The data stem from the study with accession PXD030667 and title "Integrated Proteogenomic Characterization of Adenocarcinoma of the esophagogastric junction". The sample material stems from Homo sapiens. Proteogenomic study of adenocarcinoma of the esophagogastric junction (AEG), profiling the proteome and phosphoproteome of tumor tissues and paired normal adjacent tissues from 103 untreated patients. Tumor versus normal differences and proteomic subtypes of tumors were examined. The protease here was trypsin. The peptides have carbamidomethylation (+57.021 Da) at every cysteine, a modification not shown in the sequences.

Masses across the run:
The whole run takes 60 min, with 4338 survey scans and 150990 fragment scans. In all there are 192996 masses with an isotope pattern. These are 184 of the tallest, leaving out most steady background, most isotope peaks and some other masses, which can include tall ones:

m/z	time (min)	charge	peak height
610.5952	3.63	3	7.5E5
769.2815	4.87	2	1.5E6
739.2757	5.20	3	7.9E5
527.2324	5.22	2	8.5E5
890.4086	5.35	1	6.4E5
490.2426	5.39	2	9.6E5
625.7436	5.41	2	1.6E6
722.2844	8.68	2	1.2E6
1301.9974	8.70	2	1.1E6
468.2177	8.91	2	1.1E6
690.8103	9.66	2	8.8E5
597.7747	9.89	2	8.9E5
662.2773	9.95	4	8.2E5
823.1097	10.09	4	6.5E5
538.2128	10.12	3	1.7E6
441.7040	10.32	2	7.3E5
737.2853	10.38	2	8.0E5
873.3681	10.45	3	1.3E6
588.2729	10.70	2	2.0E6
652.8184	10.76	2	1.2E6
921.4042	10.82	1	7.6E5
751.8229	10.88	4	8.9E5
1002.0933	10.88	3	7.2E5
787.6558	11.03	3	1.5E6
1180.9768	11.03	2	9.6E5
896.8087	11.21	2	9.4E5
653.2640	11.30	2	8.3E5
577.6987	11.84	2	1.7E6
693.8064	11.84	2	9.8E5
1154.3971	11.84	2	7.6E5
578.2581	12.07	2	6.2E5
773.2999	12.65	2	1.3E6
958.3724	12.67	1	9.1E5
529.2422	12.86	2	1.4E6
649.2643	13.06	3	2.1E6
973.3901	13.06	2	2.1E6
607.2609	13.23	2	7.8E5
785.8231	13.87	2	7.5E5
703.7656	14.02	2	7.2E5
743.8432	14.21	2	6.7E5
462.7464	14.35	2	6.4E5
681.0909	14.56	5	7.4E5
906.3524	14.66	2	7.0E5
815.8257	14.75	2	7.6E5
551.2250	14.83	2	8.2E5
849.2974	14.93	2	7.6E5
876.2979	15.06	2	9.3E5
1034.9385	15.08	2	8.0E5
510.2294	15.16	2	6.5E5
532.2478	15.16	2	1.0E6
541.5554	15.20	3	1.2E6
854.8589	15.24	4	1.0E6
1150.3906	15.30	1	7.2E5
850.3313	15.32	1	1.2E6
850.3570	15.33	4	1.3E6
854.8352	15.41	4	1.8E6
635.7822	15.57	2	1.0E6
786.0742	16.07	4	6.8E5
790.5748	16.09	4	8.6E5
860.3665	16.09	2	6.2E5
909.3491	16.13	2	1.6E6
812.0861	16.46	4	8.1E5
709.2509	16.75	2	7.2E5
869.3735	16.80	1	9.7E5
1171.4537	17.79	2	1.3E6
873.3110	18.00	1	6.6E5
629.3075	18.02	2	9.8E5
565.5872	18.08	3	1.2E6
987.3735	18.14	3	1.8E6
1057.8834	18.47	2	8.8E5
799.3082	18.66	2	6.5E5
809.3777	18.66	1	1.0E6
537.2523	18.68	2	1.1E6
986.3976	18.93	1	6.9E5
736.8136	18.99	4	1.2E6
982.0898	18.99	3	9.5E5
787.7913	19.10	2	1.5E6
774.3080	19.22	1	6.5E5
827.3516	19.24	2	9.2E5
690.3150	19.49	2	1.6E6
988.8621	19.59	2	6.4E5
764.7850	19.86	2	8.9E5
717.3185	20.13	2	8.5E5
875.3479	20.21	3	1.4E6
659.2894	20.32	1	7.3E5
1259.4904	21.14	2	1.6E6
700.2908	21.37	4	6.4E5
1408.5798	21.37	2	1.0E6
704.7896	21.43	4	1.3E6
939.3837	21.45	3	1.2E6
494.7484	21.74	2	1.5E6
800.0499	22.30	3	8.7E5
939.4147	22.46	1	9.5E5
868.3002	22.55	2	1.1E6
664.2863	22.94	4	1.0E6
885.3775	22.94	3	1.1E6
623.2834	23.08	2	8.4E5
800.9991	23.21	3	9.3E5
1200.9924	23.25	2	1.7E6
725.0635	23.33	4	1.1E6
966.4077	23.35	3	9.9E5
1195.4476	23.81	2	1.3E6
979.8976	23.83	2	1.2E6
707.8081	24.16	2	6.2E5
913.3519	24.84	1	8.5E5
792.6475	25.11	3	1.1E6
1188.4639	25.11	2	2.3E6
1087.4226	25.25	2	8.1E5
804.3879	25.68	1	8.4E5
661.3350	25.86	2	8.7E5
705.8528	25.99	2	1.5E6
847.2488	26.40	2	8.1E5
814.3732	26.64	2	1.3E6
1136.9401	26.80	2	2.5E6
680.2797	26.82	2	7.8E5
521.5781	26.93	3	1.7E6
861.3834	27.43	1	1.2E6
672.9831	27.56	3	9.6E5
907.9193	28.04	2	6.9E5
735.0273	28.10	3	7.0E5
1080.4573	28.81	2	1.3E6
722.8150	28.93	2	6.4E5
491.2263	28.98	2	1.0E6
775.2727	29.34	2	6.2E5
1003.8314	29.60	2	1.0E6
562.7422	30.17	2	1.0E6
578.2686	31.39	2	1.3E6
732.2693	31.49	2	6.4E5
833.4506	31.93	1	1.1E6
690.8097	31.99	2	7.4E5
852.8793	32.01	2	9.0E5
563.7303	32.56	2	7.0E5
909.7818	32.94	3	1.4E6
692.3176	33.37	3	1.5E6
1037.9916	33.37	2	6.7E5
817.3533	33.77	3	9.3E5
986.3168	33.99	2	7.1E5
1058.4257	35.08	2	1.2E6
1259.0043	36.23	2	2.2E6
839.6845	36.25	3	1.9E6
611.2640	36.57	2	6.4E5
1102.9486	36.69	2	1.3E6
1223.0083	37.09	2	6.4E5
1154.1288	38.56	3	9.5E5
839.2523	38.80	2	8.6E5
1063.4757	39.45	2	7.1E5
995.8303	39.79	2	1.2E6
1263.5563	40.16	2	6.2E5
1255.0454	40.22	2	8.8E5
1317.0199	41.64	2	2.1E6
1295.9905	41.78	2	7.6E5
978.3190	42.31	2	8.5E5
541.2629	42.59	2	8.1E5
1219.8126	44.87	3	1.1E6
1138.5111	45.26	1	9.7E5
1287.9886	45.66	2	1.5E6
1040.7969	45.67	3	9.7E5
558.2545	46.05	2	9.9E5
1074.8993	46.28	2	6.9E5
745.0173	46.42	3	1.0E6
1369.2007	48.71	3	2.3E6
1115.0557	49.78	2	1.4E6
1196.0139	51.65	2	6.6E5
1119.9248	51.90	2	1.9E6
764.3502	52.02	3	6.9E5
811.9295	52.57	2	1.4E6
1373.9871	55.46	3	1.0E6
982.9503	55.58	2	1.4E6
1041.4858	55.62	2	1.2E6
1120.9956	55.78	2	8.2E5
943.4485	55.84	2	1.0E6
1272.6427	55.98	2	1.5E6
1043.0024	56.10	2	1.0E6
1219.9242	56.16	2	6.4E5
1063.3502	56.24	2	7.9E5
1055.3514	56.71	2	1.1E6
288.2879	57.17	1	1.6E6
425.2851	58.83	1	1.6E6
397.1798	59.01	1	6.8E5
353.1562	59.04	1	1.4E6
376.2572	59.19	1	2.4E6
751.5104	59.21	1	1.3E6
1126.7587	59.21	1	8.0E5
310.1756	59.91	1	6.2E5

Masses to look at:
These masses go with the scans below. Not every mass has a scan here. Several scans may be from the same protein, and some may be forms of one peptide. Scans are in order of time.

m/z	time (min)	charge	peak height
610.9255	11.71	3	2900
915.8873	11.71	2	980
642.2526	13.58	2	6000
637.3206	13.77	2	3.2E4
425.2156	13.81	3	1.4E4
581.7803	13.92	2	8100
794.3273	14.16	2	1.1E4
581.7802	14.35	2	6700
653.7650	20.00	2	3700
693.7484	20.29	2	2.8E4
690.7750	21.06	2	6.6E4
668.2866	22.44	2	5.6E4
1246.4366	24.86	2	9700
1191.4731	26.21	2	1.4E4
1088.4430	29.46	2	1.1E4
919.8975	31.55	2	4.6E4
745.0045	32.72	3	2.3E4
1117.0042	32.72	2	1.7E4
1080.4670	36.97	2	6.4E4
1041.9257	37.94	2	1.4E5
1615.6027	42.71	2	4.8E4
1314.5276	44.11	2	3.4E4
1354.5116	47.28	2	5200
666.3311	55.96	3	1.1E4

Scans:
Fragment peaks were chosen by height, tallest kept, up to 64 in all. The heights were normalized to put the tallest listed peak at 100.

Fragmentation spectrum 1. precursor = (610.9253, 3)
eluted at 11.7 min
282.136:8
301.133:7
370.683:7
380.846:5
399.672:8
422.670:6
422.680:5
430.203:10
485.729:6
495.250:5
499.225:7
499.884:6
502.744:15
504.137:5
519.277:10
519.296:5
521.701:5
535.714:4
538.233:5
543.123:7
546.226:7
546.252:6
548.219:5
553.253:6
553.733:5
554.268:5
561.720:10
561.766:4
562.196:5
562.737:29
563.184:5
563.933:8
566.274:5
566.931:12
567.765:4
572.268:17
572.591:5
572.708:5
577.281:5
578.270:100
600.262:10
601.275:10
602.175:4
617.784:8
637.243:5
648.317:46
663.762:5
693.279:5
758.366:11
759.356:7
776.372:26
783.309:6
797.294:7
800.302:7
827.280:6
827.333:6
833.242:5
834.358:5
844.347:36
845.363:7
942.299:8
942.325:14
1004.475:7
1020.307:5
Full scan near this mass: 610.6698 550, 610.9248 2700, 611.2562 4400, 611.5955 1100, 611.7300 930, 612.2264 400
Interpretation: RGDTS[Phospho]TEDIQEEKDK
Confidence: 0.90
Close rivals: RGDTST[Phospho]EDIQEEKDK (prob. 0.05)
From: C-myc promoter-binding protein (DENND4A, Q7Z401)
Labelled peaks (first sequence):
  519.277 y(4)
  648.317 y(5)
  776.372 y(6)
  1004.475 y(8)
  502.744 y(8)²⁺
  617.784 y(10)²⁺
  430.203 b(4)
  827.280 b(7)
  942.325 b(8)
  758.366 y(6)-H2O
  759.356 y(6)-NH3
  800.302 y(13)-H2O²⁺
  499.225 b(5)-H3PO4
  600.262 b(6)-H3PO4
  844.347 b(8)-H3PO4
  422.670 b(8)-H3PO4²⁺
  578.270 prec-H3PO4³⁺

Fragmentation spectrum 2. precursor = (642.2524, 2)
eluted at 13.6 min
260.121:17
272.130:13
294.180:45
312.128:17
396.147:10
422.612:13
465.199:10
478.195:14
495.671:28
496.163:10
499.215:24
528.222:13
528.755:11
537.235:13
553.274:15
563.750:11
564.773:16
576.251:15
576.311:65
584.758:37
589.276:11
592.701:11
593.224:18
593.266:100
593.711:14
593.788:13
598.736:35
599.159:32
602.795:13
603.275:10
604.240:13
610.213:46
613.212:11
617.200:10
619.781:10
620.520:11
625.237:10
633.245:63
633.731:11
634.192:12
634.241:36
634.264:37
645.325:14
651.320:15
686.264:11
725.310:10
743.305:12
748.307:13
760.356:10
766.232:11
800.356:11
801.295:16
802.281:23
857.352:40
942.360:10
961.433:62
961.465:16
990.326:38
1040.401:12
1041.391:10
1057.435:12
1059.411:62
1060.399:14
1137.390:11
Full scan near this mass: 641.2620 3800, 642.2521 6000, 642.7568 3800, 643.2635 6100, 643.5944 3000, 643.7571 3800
Interpretation: SHSDNS[Phospho]PNAFK
Confidence: 0.99
From: Sorbin and SH3 domain-containing protein 2 (SORBS2, O94875)
Labelled peaks:
  294.180 y(2)
  576.311 y(5)
  743.305 y(6)
  857.352 y(7)
  1059.411 y(9)
  598.736 y(10)²⁺
  312.128 b(3)
  990.326 b(9)
  495.671 b(9)²⁺
  1137.390 b(10)
  645.325 y(6)-H3PO4
  961.433 y(9)-H3PO4
  1041.391 y(9)-H2O
  610.213 b(6)-H3PO4
  593.266 prec-H3PO4²⁺
  633.245 prec-H2O²⁺

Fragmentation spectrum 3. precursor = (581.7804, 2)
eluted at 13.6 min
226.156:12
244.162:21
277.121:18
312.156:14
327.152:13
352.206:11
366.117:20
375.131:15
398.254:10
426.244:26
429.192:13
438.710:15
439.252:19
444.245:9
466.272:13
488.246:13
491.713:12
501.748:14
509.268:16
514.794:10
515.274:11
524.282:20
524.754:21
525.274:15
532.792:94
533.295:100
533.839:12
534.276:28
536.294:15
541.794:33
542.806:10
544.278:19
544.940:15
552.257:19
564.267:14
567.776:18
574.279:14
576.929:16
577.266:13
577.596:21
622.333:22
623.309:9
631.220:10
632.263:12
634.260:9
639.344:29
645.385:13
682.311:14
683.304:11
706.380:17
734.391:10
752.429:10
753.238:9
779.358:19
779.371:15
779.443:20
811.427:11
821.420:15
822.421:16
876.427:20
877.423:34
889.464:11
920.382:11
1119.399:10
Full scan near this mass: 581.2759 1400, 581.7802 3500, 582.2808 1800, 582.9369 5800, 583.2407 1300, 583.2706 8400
Interpretation: RSS[Phospho]LPPNSPK
Confidence: 0.60
Close rivals: RS[Phospho]SLPPNSPK (prob. 0.25)
From: C-myc promoter-binding protein (DENND4A, Q7Z401)
Labelled peaks (first sequence):
  244.162 y(2)
  639.344 y(6)
  752.429 y(7)
  226.156 y(2)-H2O
  524.282 y(5)-H2O
  525.274 y(5)-NH3
  426.244 b(4)-H3PO4
  734.391 b(7)-H3PO4
  821.420 b(8)-H3PO4
  532.792 prec-H3PO4²⁺
  533.295 prec-H3PO4²⁺ iso1
  822.421 b(8)-H3PO4 iso1

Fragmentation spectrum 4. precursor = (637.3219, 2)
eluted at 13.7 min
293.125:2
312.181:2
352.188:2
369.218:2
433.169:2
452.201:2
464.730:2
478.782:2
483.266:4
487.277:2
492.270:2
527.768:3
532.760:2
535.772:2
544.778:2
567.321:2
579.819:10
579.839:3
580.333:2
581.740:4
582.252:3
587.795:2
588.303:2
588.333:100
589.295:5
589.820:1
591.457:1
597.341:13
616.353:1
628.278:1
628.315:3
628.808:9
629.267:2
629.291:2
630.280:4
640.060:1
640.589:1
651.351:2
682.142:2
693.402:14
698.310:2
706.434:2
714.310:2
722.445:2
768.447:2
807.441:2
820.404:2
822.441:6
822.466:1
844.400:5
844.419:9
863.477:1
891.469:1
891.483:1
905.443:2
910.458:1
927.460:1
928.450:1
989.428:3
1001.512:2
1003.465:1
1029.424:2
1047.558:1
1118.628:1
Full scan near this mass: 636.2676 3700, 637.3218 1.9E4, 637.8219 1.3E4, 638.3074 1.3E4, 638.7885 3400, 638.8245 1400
Interpretation: RKS[Phospho]EPAVGPPR
Confidence: 0.99
From: Sorbin and SH3 domain-containing protein 2 (SORBS2, O94875)
Labelled peaks:
  369.218 y(3)
  693.402 y(7)
  822.441 y(8)
  989.428 y(9)
  452.201 b(3)
  891.469 y(9)-H3PO4
  483.266 b(4)-H3PO4
  651.351 b(6)-H3PO4
  807.441 b(8)-H3PO4
  588.333 prec-H3PO4²⁺
  628.315 prec-H2O²⁺
  628.808 prec-NH3²⁺

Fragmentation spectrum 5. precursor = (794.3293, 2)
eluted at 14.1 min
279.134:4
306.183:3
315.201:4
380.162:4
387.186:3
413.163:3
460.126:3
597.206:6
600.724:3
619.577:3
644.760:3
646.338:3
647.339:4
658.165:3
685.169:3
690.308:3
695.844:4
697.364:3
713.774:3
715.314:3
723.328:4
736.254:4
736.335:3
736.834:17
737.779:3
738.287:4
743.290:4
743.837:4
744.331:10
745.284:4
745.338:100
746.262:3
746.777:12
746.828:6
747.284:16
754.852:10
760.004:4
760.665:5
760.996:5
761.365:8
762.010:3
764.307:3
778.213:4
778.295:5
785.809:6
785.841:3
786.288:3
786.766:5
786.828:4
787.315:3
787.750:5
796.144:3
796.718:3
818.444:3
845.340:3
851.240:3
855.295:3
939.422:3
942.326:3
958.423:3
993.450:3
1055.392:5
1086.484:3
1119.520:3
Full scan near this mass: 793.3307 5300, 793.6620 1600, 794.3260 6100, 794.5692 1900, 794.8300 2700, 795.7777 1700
Interpretation: RGDTS[Phospho]TEDIQEEK
Confidence: 0.60
Close rivals: RGDT[Phospho]STEDIQEEK (prob. 0.25); RGDTST[Phospho]EDIQEEK (prob. 0.05)
From: C-myc promoter-binding protein (DENND4A, Q7Z401)
Labelled peaks (first sequence):
  646.338 y(5)
  761.365 y(6)
  597.206 b(5)
  942.326 b(8)
  1055.392 b(9)
  387.186 y(3)-H2O
  744.331 y(6)-NH3
  745.338 prec-H3PO4²⁺
  785.809 prec-NH3²⁺

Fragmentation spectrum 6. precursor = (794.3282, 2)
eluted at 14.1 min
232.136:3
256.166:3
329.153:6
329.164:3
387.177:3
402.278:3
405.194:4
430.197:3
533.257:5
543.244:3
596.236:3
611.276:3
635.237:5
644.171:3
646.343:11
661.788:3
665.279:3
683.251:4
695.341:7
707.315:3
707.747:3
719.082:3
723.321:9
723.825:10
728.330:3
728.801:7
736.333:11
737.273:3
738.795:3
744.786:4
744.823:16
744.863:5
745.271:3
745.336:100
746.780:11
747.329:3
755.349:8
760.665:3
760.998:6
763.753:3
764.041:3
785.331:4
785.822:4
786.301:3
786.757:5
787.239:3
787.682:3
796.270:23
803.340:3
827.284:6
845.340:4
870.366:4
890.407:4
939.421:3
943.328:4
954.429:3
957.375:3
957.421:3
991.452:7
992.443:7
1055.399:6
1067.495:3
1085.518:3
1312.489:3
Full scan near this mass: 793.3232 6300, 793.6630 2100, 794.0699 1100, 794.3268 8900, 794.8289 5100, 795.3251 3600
Compared with scan 1, the neutral mass is about 243.11 Da lighter. Recurring here: that scan's b(4) and b(7). Shifted by that mass: scan 1's y(5) to 405.194 (y(3) here), y(6) to 533.257 (y(4) here).
Interpretation: RGDTS[Phospho]TEDIQEEK
Confidence: 0.90
Close rivals: RGDT[Phospho]STEDIQEEK (prob. 0.05)
From: C-myc promoter-binding protein (DENND4A, Q7Z401)
Labelled peaks (first sequence):
  405.194 y(3)
  533.257 y(4)
  646.343 y(5)
  890.407 y(7)
  991.452 y(8)
  329.153 b(3)
  430.197 b(4)
  827.284 b(7)
  1055.399 b(9)
  1312.489 b(11)
  387.177 y(3)-H2O
  707.747 y(12)-NH3²⁺
  957.421 b(9)-H3PO4
  543.244 b(10)-H3PO4²⁺
  745.336 prec-H3PO4²⁺
  785.331 prec-H2O²⁺
  785.822 prec-NH3²⁺

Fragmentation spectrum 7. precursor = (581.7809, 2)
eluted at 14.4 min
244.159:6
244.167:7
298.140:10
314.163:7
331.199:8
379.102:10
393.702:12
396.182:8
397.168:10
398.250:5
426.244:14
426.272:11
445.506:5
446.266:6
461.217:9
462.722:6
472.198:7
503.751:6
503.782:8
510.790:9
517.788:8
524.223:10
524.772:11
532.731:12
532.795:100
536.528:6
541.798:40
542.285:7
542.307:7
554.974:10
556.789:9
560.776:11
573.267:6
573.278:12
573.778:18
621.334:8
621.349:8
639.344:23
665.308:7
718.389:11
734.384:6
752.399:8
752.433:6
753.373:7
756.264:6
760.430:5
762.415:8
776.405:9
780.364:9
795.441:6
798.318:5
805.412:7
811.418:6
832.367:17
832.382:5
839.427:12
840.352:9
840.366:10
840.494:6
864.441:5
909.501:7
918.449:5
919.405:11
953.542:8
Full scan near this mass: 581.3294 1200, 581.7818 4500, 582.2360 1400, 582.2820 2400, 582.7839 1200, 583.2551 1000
Interpretation: RSS[Phospho]LPPNSPK
Confidence: 0.60
Close rivals: RS[Phospho]SLPPNSPK (prob. 0.35)
From: C-myc promoter-binding protein (DENND4A, Q7Z401)
Labelled peaks (first sequence):
  244.167 y(2)
  331.199 y(3)
  542.285 y(5)
  639.344 y(6)
  752.433 y(7)
  524.223 b(4)
  832.367 b(7)
  919.405 b(8)
  621.334 y(6)-H2O
  426.244 b(4)-H3PO4
  734.384 b(7)-H3PO4
  532.795 prec-H3PO4²⁺
  573.267 prec-NH3²⁺

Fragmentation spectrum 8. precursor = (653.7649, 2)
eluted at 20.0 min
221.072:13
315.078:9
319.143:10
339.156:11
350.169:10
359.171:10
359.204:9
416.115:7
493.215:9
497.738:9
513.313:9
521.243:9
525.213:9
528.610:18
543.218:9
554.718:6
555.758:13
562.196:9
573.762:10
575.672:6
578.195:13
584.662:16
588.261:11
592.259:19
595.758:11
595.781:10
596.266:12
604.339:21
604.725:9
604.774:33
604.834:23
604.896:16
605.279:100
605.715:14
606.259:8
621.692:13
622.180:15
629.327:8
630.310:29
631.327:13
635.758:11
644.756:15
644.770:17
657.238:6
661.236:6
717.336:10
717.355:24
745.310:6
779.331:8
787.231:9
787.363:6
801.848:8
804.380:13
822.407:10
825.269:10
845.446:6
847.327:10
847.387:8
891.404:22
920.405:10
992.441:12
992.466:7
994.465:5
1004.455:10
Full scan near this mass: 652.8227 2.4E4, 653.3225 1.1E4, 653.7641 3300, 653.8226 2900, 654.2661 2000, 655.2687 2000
Interpretation: S[Phospho]FTSSSPSSPSR
Confidence: 0.95
From: Sorbin and SH3 domain-containing protein 2 (SORBS2, O94875)
Labelled peaks:
  359.204 y(3)
  630.310 y(6)
  717.355 y(7)
  804.380 y(8)
  891.404 y(9)
  992.466 y(10)
  315.078 b(2)
  416.115 b(3)
  350.169 y(7)-H2O²⁺
  787.363 y(8)-NH3
  604.774 prec-H3PO4²⁺
  644.770 prec-H2O²⁺

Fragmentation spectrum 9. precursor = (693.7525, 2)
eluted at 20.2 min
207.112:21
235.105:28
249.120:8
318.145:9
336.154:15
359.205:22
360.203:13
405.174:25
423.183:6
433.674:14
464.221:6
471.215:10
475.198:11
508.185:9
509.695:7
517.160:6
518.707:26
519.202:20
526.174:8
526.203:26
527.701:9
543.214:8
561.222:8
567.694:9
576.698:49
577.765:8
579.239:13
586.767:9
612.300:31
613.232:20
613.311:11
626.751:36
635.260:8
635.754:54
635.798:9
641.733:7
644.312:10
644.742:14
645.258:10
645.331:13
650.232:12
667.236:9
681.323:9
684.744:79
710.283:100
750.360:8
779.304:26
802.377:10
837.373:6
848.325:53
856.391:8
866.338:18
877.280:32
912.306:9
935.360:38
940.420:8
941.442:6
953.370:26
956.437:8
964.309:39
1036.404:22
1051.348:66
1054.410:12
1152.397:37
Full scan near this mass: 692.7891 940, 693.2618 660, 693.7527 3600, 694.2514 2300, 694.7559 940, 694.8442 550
Interpretation: SFTSSS[Phospho]PSS[Phospho]PSR
Confidence: 0.85
Close rivals: SFTSSS[Phospho]PSSPS[Phospho]R (prob. 0.05)
From: Sorbin and SH3 domain-containing protein 2 (SORBS2, O94875)
Labelled peaks (first sequence):
  359.205 y(3)
  526.203 y(4)
  613.232 y(5)
  710.283 y(6)
  877.280 y(7)
  964.309 y(8)
  1051.348 y(9)
  526.174 y(9)²⁺
  1152.397 y(10)
  576.698 y(10)²⁺
  650.232 y(11)²⁺
  235.105 b(2)
  336.154 b(3)
  423.183 b(4)
  508.185 y(4)-H2O
  612.300 y(6)-H3PO4
  779.304 y(7)-H3PO4
  866.338 y(8)-H3PO4
  433.674 y(8)-H3PO4²⁺
  953.370 y(9)-H3PO4
  1054.410 y(10)-H3PO4
  527.701 y(10)-H3PO4²⁺
  567.694 y(10)-H2O²⁺
  318.145 b(3)-H2O
  405.174 b(4)-H2O
  579.239 b(6)-H3PO4
  207.112 a(2)
  684.744 prec-H2O²⁺
  249.120 FT internal

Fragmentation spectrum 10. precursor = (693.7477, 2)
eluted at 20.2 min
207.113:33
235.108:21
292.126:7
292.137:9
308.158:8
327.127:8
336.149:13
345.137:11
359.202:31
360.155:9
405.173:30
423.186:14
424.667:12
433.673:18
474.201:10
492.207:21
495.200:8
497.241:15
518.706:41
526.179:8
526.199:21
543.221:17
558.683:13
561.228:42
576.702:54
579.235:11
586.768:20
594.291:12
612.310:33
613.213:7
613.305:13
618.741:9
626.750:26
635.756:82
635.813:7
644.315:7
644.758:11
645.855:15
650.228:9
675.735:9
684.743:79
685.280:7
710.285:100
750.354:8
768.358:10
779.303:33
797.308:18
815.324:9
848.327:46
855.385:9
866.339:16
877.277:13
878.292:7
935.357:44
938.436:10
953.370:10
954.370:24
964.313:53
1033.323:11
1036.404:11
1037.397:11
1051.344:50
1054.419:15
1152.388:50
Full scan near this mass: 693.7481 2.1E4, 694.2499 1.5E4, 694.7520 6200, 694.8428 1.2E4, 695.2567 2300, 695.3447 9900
Same precursor as scan 9 and at about the same time. Recurring here: that scan's y(6), y(7), y(8), y(9), y(9)²⁺, y(10), y(10)²⁺ and y(11)²⁺.
Interpretation: SFTSSS[Phospho]PSS[Phospho]PSR
Confidence: 0.95
From: Sorbin and SH3 domain-containing protein 2 (SORBS2, O94875)
Labelled peaks:
  359.202 y(3)
  526.199 y(4)
  710.285 y(6)
  877.277 y(7)
  964.313 y(8)
  1051.344 y(9)
  526.179 y(9)²⁺
  1152.388 y(10)
  576.702 y(10)²⁺
  650.228 y(11)²⁺
  235.108 b(2)
  336.149 b(3)
  423.186 b(4)
  612.310 y(6)-H3PO4
  779.303 y(7)-H3PO4
  866.339 y(8)-H3PO4
  433.673 y(8)-H3PO4²⁺
  953.370 y(9)-H3PO4
  1033.323 y(9)-H2O
  1054.419 y(10)-H3PO4
  405.173 b(4)-H2O
  492.207 b(5)-H2O
  579.235 b(6)-H3PO4
  207.113 a(2)
  308.158 a(3)
  644.758 prec-H3PO4²⁺
  684.743 prec-H2O²⁺

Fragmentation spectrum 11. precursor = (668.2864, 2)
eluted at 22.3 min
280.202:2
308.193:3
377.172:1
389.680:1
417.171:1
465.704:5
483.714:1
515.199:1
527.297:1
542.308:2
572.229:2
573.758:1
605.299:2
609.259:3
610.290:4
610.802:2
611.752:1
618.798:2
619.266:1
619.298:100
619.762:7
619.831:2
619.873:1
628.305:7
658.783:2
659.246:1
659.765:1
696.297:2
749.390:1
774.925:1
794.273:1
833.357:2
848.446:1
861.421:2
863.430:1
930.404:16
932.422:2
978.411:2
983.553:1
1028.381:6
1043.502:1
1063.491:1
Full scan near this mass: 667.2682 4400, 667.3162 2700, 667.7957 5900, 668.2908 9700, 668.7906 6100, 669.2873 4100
Interpretation: PPIPHSYS[Phospho]SDR
Confidence: 0.60
Close rivals: PPIPHS[Phospho]YSSDR (prob. 0.30); PPIPHSYSS[Phospho]DR (prob. 0.10)
From: Sorbin and SH3 domain-containing protein 2 (SORBS2, O94875)
Labelled peaks (first sequence):
  377.172 y(3)
  794.273 y(6)
  1028.381 y(8)
  619.762 y(10)²⁺
  308.193 b(3)
  542.308 b(5)
  609.259 y(5)-H3PO4
  696.297 y(6)-H3PO4
  833.357 y(7)-H3PO4
  930.404 y(8)-H3PO4
  465.704 y(8)-H3PO4²⁺
  1043.502 y(9)-H3PO4
  861.421 b(8)-H3PO4
  1063.491 b(10)-H3PO4
  572.229 b(10)-H2O²⁺
  280.202 a(3)
  619.298 prec-H3PO4²⁺
  659.765 prec-NH3²⁺

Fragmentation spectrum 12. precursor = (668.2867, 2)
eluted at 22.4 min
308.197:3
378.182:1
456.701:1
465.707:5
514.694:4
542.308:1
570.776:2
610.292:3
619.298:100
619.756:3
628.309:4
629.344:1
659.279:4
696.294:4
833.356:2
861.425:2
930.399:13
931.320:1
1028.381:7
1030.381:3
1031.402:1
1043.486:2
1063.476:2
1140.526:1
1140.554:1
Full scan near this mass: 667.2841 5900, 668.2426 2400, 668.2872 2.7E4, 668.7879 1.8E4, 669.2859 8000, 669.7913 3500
Interpretation: PPIPHSYS[Phospho]SDR
Confidence: 0.60
Close rivals: PPIPHSYSS[Phospho]DR (prob. 0.30); PPIPHS[Phospho]YSSDR (prob. 0.05)
From: Sorbin and SH3 domain-containing protein 2 (SORBS2, O94875)
Labelled peaks (first sequence):
  931.320 y(7)
  1028.381 y(8)
  514.694 y(8)²⁺
  619.756 y(10)²⁺
  308.197 b(3)
  542.308 b(5)
  629.344 b(6)
  696.294 y(6)-H3PO4
  833.356 y(7)-H3PO4
  930.399 y(8)-H3PO4
  465.707 y(8)-H3PO4²⁺
  1043.486 y(9)-H3PO4
  570.776 y(10)-H3PO4²⁺
  861.425 b(8)-H3PO4
  1063.476 b(10)-H3PO4
  619.298 prec-H3PO4²⁺
  659.279 prec-H2O²⁺

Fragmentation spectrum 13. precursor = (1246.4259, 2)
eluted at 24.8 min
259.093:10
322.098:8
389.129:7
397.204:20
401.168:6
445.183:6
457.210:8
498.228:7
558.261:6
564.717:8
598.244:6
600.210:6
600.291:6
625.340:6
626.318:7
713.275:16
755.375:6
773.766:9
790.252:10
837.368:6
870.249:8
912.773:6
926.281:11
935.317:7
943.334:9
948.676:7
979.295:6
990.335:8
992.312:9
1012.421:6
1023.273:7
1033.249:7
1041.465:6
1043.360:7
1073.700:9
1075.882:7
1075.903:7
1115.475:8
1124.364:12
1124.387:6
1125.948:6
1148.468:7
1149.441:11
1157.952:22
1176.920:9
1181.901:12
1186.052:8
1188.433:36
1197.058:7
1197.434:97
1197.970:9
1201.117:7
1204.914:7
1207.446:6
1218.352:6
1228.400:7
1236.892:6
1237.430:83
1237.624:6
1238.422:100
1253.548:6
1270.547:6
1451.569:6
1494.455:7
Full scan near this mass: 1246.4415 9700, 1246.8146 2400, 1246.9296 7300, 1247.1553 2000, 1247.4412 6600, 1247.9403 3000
Interpretation: EDRENS[Phospho]DDT[Phospho]EEEEEEVSYK
Confidence: 0.85
From: Zinc finger protein 652 (ZNF652, Q9Y2D9)
Labelled peaks:
  397.204 y(3)
  1124.387 y(17)²⁺
  1181.901 y(18)²⁺
  926.281 b(7)
  713.275 b(6)-H3PO4
  943.334 b(8)-H3PO4
  1197.434 prec-H3PO4²⁺

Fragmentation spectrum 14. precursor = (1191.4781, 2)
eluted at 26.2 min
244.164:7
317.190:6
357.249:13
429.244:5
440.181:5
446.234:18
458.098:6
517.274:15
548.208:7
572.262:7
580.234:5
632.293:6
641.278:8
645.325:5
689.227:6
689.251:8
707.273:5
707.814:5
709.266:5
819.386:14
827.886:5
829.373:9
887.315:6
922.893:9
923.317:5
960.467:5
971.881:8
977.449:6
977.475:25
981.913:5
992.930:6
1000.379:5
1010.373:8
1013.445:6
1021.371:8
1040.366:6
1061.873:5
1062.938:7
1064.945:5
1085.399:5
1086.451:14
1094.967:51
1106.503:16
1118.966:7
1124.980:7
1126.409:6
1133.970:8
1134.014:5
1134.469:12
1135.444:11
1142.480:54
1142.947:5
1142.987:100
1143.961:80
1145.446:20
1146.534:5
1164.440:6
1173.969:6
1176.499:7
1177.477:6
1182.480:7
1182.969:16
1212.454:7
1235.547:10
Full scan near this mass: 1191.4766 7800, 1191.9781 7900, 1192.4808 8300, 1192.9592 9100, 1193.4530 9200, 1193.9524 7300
Interpretation: GSDCSSLSESESTKGS[Phospho]ADCLPK
Confidence: 0.55
Close rivals: GSDCSSLSESES[Phospho]TKGSADCLPK (prob. 0.15); GSDCSSLSESEST[Phospho]KGSADCLPK (prob. 0.10)
From: C-myc promoter-binding protein (DENND4A, Q7Z401), if the peptide is right
Labelled peaks (first sequence):
  244.164 y(2)
  357.249 y(3)
  517.274 y(4)
  981.913 y(18)²⁺
  707.273 b(7)
  1010.373 b(10)
  829.373 y(8)-H3PO4
  689.251 b(7)-H2O
  1142.480 prec-H3PO4²⁺
  1182.480 prec-H2O²⁺
  1182.969 prec-NH3²⁺
  1142.987 prec-H3PO4²⁺ iso1

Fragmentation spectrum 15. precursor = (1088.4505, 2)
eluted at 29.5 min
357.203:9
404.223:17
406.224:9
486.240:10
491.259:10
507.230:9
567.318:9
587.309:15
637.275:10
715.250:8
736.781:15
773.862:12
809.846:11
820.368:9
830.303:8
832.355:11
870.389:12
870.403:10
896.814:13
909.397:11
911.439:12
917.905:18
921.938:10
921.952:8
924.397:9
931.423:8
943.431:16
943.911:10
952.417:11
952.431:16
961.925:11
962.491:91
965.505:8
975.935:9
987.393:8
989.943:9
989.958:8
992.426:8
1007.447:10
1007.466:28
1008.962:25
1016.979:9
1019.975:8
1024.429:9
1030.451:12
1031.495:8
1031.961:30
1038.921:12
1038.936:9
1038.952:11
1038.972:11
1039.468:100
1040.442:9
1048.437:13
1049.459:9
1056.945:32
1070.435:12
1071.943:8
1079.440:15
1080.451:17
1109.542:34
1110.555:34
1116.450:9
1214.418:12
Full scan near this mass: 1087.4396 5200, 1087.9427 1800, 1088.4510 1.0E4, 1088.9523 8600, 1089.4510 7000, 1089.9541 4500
Interpretation: SSPS[Phospho]TENM[Oxidation]HFPSSISSQTR
Confidence: 0.30
Close rivals: S[Phospho]SPSTENM[Oxidation]HFPSSISSQTR (prob. 0.20); SSPST[Phospho]ENM[Oxidation]HFPSSISSQTR (prob. 0.20); SS[Phospho]PSTENM[Oxidation]HFPSSISSQTR (prob. 0.15)
From: C-myc promoter-binding protein (DENND4A, Q7Z401)
Labelled peaks (first sequence):
  404.223 y(3)
  491.259 y(4)
  962.491 y(9)
  1109.542 y(10)
  1214.418 b(10)
  952.431 y(17)-H3PO4²⁺
  992.426 y(17)-H2O²⁺
  1116.450 b(10)-H3PO4
  952.417 b(18)-H3PO4²⁺
  1039.468 prec-H3PO4²⁺
  1079.440 prec-H2O²⁺

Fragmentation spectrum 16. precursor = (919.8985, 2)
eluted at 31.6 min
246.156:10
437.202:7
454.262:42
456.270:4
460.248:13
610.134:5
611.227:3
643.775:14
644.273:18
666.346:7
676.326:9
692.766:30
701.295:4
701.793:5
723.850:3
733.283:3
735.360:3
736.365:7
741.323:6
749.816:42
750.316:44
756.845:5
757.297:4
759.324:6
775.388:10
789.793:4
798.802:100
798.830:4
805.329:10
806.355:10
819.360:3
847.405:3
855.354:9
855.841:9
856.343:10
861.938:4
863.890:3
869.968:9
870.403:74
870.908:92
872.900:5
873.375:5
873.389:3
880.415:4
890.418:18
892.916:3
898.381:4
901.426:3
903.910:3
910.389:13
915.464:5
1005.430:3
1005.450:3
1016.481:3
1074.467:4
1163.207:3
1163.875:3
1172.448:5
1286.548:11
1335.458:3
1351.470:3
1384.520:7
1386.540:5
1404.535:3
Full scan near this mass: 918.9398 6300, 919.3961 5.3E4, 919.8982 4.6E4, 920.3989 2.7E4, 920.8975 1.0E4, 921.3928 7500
Interpretation: none found

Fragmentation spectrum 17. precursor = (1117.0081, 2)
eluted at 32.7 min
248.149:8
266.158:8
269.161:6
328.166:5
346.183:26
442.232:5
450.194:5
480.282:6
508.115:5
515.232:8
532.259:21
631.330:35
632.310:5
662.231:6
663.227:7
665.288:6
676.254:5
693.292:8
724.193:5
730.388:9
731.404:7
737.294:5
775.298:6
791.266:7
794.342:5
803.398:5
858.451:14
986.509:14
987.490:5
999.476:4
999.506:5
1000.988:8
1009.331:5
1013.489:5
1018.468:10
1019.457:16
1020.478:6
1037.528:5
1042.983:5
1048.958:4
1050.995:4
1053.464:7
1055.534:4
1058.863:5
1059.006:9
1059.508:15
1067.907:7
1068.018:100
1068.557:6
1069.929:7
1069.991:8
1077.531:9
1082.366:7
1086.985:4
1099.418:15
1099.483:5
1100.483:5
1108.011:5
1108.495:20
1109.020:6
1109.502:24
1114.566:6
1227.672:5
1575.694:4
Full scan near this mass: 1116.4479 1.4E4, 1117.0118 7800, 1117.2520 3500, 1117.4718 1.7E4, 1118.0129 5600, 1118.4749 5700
Interpretation: HKS[Phospho]DNETNLQQQVVWGNR
Confidence: 0.95
From: C-myc promoter-binding protein (DENND4A, Q7Z401)
Labelled peaks:
  346.183 y(3)
  532.259 y(4)
  631.330 y(5)
  730.388 y(6)
  858.451 y(7)
  986.509 y(8)
  1114.566 y(9)
  1227.672 y(10)
  266.158 b(2)
  662.231 b(5)
  791.266 b(6)
  515.232 y(4)-NH3
  999.506 y(17)-H3PO4²⁺
  248.149 b(2)-H2O
  693.292 b(6)-H3PO4
  794.342 b(7)-H3PO4
  1068.018 prec-H3PO4²⁺
  1108.011 prec-H2O²⁺
  1108.495 prec-NH3²⁺

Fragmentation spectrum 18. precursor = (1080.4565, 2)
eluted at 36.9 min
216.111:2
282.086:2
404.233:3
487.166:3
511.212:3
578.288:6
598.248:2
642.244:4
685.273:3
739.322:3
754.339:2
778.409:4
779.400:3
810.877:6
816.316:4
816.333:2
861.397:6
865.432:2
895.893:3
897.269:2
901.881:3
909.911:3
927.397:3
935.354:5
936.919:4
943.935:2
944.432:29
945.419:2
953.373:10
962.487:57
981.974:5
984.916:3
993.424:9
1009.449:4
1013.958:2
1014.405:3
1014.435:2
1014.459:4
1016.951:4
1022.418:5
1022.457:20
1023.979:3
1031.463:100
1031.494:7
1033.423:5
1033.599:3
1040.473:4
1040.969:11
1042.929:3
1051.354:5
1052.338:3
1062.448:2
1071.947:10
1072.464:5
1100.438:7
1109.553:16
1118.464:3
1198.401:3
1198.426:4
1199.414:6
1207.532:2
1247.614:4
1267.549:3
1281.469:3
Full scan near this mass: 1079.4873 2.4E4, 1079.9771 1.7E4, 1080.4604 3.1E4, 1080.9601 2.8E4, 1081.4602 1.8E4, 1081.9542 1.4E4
Interpretation: SSPS[Phospho]TENMHFPSSISSQTR
Confidence: 0.90
Close rivals: SSPST[Phospho]ENMHFPSSISSQTR (prob. 0.05)
From: C-myc promoter-binding protein (DENND4A, Q7Z401)
Labelled peaks (first sequence):
  404.233 y(3)
  578.288 y(5)
  778.409 y(7)
  865.432 y(8)
  962.487 y(9)
  1109.553 y(10)
  810.877 y(14)²⁺
  861.397 y(15)²⁺
  993.424 y(17)²⁺
  1051.354 b(9)
  1198.426 b(10)
  895.893 y(16)-H3PO4²⁺
  944.432 y(17)-H3PO4²⁺
  984.916 y(17)-NH3²⁺
  685.273 b(7)-H3PO4
  816.316 b(8)-H3PO4
  897.269 b(8)-NH3
  953.373 b(9)-H3PO4
  1100.438 b(10)-H3PO4
  1031.463 prec-H3PO4²⁺
  1071.947 prec-NH3²⁺

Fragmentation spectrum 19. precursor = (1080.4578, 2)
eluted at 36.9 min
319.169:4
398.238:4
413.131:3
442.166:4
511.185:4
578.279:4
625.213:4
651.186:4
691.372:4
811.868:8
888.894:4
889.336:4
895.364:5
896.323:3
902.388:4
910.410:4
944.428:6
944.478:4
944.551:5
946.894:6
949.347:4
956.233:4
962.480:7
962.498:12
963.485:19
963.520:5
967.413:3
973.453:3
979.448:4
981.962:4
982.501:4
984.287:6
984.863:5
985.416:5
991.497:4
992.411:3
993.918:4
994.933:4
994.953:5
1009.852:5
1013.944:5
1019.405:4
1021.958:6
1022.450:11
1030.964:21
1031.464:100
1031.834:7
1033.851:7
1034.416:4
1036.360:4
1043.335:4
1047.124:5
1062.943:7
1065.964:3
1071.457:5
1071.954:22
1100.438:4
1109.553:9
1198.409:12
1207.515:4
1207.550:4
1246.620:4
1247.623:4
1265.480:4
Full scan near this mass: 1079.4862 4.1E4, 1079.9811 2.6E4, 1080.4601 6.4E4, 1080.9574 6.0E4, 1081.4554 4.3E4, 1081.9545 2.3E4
Interpretation: S[Phospho]SPSTENMHFPSSISSQTR
Confidence: 0.40
Close rivals: SSPS[Phospho]TENMHFPSSISSQTR (prob. 0.20); SSPST[Phospho]ENMHFPSSISSQTR (prob. 0.15); SS[Phospho]PSTENMHFPSSISSQTR (prob. 0.15)
From: C-myc promoter-binding protein (DENND4A, Q7Z401)
Labelled peaks (first sequence):
  578.279 y(5)
  691.372 y(6)
  962.498 y(9)
  1109.553 y(10)
  1246.620 y(11)
  1198.409 b(10)
  944.478 y(9)-H2O
  1100.438 b(10)-H3PO4
  944.428 b(18)-H3PO4²⁺
  1031.464 prec-H3PO4²⁺
  1071.457 prec-H2O²⁺
  1071.954 prec-NH3²⁺
  1247.623 y(11) iso1

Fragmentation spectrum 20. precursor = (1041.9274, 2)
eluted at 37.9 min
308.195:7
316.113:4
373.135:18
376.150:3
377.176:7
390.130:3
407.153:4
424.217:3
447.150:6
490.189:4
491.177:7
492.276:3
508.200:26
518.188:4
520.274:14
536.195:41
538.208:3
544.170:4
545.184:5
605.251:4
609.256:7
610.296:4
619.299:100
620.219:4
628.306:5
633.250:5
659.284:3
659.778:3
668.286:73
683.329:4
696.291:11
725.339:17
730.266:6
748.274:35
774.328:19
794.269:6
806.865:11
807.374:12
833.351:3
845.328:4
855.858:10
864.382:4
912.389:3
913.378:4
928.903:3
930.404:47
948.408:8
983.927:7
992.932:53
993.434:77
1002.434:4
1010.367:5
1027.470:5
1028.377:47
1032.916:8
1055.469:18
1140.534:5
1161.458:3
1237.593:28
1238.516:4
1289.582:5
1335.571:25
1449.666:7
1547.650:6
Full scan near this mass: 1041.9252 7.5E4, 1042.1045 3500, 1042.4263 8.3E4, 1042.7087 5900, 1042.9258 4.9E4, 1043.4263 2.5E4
Interpretation: GAEDYPDPPIPHSYS[Phospho]SDR
Confidence: 0.80
Close rivals: GAEDYPDPPIPHSYSS[Phospho]DR (prob. 0.10); GAEDYPDPPIPHS[Phospho]YSSDR (prob. 0.05)
From: Sorbin and SH3 domain-containing protein 2 (SORBS2, O94875)
Labelled peaks (first sequence):
  377.176 y(3)
  544.170 y(4)
  794.269 y(6)
  1028.377 y(8)
  1238.516 y(10)
  1335.571 y(11)
  668.286 y(11)²⁺
  1547.650 y(13)
  774.328 y(13)²⁺
  855.858 y(14)²⁺
  913.378 y(15)²⁺
  373.135 b(4)
  536.195 b(5)
  633.250 b(6)
  748.274 b(7)
  845.328 b(8)
  1055.469 b(10)
  1289.582 b(12)
  609.256 y(5)-H3PO4
  696.291 y(6)-H3PO4
  833.351 y(7)-H3PO4
  930.404 y(8)-H3PO4
  1010.367 y(8)-H2O
  1140.534 y(10)-H3PO4
  1237.593 y(11)-H3PO4
  619.299 y(11)-H3PO4²⁺
  659.284 y(11)-H2O²⁺
  659.778 y(11)-NH3²⁺
  1449.666 y(13)-H3PO4
  725.339 y(13)-H3PO4²⁺
  806.865 y(14)-H3PO4²⁺
  864.382 y(15)-H3PO4²⁺
  928.903 y(16)-H3PO4²⁺
  518.188 b(5)-H2O
  730.266 b(7)-H2O
  508.200 a(5)
  605.251 a(6)
  1027.470 a(10)
  992.932 prec-H3PO4²⁺
  1032.916 prec-H2O²⁺
  308.195 PPI internal
  316.113 AED internal
  376.150 DYP internal
  491.177 DYPD internal
  520.274 PDPPI internal
  807.374 y(14)-H3PO4²⁺ iso1
  993.434 prec-H3PO4²⁺ iso1

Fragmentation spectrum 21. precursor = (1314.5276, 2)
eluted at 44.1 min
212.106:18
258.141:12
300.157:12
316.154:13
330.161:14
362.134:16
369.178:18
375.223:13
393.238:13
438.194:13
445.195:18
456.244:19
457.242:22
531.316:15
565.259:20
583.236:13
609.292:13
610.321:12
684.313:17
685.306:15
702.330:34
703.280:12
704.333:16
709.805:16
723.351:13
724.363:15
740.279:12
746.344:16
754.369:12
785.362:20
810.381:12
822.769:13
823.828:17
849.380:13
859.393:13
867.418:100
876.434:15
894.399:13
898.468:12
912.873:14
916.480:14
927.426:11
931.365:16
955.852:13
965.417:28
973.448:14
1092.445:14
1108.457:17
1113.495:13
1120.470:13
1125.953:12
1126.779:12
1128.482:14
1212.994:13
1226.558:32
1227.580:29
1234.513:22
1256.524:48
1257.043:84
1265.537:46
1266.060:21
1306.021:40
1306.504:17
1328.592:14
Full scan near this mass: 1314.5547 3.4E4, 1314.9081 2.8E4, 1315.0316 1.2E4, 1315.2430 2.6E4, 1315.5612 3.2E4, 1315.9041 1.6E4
Interpretation: DSLEKESSDDDT[Phospho]PFDGSNYLADK
Confidence: 0.25
Close rivals: DSLEKESS[Phospho]DDDTPFDGSNYLADK (prob. 0.20); DSLEKES[Phospho]SDDDTPFDGSNYLADK (prob. 0.15)
From: C-myc promoter-binding protein (DENND4A, Q7Z401), if the peptide is right
Labelled peaks (first sequence):
  867.418 y(8)
  1226.558 y(11)
  1092.445 y(19)²⁺
  316.154 b(3)
  445.195 b(4)
  702.330 b(6)
  965.417 y(9)-NH3
  684.313 b(6)-H2O
  685.306 b(6)-NH3
  1265.537 prec-H3PO4²⁺
  1306.021 prec-NH3²⁺
  300.157 LAD internal

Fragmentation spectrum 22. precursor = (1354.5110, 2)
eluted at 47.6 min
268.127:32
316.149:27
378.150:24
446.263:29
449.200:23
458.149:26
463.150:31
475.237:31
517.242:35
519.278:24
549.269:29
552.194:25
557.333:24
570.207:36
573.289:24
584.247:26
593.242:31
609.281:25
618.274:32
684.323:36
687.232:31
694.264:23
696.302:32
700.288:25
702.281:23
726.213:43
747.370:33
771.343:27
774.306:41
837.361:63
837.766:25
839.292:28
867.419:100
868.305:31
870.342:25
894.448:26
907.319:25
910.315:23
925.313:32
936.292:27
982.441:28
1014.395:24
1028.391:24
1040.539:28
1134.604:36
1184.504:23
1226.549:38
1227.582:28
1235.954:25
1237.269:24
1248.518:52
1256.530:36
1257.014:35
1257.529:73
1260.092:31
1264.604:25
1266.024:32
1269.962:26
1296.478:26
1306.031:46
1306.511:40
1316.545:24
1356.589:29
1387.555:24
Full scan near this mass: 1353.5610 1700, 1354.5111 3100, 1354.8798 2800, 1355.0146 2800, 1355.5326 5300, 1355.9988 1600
Interpretation: DSLEKES[Phospho]S[Phospho]DDDTPFDGSNYLADK
Confidence: 0.45
Close rivals: DSLEKES[Phospho]SDDDT[Phospho]PFDGSNYLADK (prob. 0.25); DSLEKESS[Phospho]DDDT[Phospho]PFDGSNYLADK (prob. 0.15)
From: C-myc promoter-binding protein (DENND4A, Q7Z401)
Labelled peaks (first sequence):
  446.263 y(4)
  867.419 y(8)
  982.441 y(9)
  1226.549 y(11)
  316.149 b(3)
  573.289 b(5)
  684.323 b(6)-H2O
  771.343 b(7)-H3PO4

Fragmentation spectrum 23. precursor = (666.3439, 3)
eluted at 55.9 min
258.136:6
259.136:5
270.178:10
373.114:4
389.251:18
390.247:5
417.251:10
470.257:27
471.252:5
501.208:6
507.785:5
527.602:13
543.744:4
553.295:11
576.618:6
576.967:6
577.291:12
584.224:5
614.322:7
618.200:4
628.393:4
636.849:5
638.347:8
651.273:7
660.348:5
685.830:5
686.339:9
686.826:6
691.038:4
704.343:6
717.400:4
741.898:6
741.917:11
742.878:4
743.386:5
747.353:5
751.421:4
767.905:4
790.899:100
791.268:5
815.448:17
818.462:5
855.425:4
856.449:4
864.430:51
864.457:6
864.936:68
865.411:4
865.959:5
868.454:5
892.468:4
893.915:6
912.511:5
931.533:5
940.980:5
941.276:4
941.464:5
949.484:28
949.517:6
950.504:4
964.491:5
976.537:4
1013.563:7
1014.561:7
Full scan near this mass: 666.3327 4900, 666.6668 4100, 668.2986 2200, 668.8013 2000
Interpretation: VGIFPISYVEKLT[Phospho]PPEK
Confidence: 0.95
From: Sorbin and SH3 domain-containing protein 2 (SORBS2, O94875)
Labelled peaks:
  470.257 y(4)
  651.273 y(5)
  685.830 y(11)²⁺
  790.899 y(13)²⁺
  864.430 y(14)²⁺
  614.322 y(15)³⁺
  949.484 y(16)²⁺
  270.178 b(3)
  417.251 b(4)
  976.537 b(9)
  553.295 y(5)-H3PO4
  636.849 y(11)-H3PO4²⁺
  741.917 y(13)-H3PO4²⁺
  815.448 y(14)-H3PO4²⁺
  855.425 y(14)-H2O²⁺
  940.980 y(16)-NH3²⁺
  389.251 a(4)
  660.348 prec-H2O³⁺
  864.936 y(14)²⁺ iso1

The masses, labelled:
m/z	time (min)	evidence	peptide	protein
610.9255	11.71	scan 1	RGDTS[Phospho]TEDIQEEKDK (site uncertain)	DENND4A
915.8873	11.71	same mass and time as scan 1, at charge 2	RGDTS[Phospho]TEDIQEEKDK (site uncertain)	DENND4A
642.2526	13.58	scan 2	SHSDNS[Phospho]PNAFK	SORBS2
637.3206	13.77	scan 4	RKS[Phospho]EPAVGPPR	SORBS2
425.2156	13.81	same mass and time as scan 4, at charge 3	RKS[Phospho]EPAVGPPR	SORBS2
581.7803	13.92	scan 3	RSS[Phospho]LPPNSPK (site uncertain)	DENND4A
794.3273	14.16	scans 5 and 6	RGDTS[Phospho]TEDIQEEK (site uncertain)	DENND4A
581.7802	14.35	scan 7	RSS[Phospho]LPPNSPK (site uncertain)	DENND4A
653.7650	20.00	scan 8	S[Phospho]FTSSSPSSPSR	SORBS2
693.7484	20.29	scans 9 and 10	SFTSSS[Phospho]PSS[Phospho]PSR	SORBS2
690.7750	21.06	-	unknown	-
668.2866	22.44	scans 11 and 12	PPIPHSYS[Phospho]SDR (site uncertain)	SORBS2
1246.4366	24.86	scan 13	EDRENS[Phospho]DDT[Phospho]EEEEEEVSYK	ZNF652
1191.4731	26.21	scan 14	GSDCSSLSESESTKGS[Phospho]ADCLPK (uncertain)	DENND4A, if the peptide is right
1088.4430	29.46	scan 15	SSPS[Phospho]TENM[Oxidation]HFPSSISSQTR (site uncertain)	DENND4A
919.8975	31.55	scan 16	unknown	-
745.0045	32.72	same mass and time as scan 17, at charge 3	HKS[Phospho]DNETNLQQQVVWGNR	DENND4A
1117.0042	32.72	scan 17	HKS[Phospho]DNETNLQQQVVWGNR	DENND4A
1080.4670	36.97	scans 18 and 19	SSPS[Phospho]TENMHFPSSISSQTR (site uncertain)	DENND4A
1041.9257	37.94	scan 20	GAEDYPDPPIPHSYS[Phospho]SDR (site uncertain)	SORBS2
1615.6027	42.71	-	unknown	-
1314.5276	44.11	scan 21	DSLEKESSDDDT[Phospho]PFDGSNYLADK (only a guess)	DENND4A, if the peptide is right
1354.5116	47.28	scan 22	DSLEKES[Phospho]S[Phospho]DDDTPFDGSNYLADK (site uncertain)	DENND4A
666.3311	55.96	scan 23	VGIFPISYVEKLT[Phospho]PPEK	SORBS2

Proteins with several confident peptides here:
- Scans 1, 3, 5, 6, 7, 15, 17, 18, 19 and 22: 6 peptides of C-myc promoter-binding protein (DENND4A, Q7Z401). These scans cover residues 918-932, 1013-1030, 1092-1114, 1249-1258 and 1508-1526 of its 1863 residues. Scans 14 and 21 may belong here too.
- Scans 2, 4, 8, 9, 10, 11, 12, 20 and 23: 6 peptides of Sorbin and SH3 domain-containing protein 2 (SORBS2, O94875). These scans cover residues 152-162, 257-267, 294-305, 909-925 and 1003-1020 of its 1100 residues.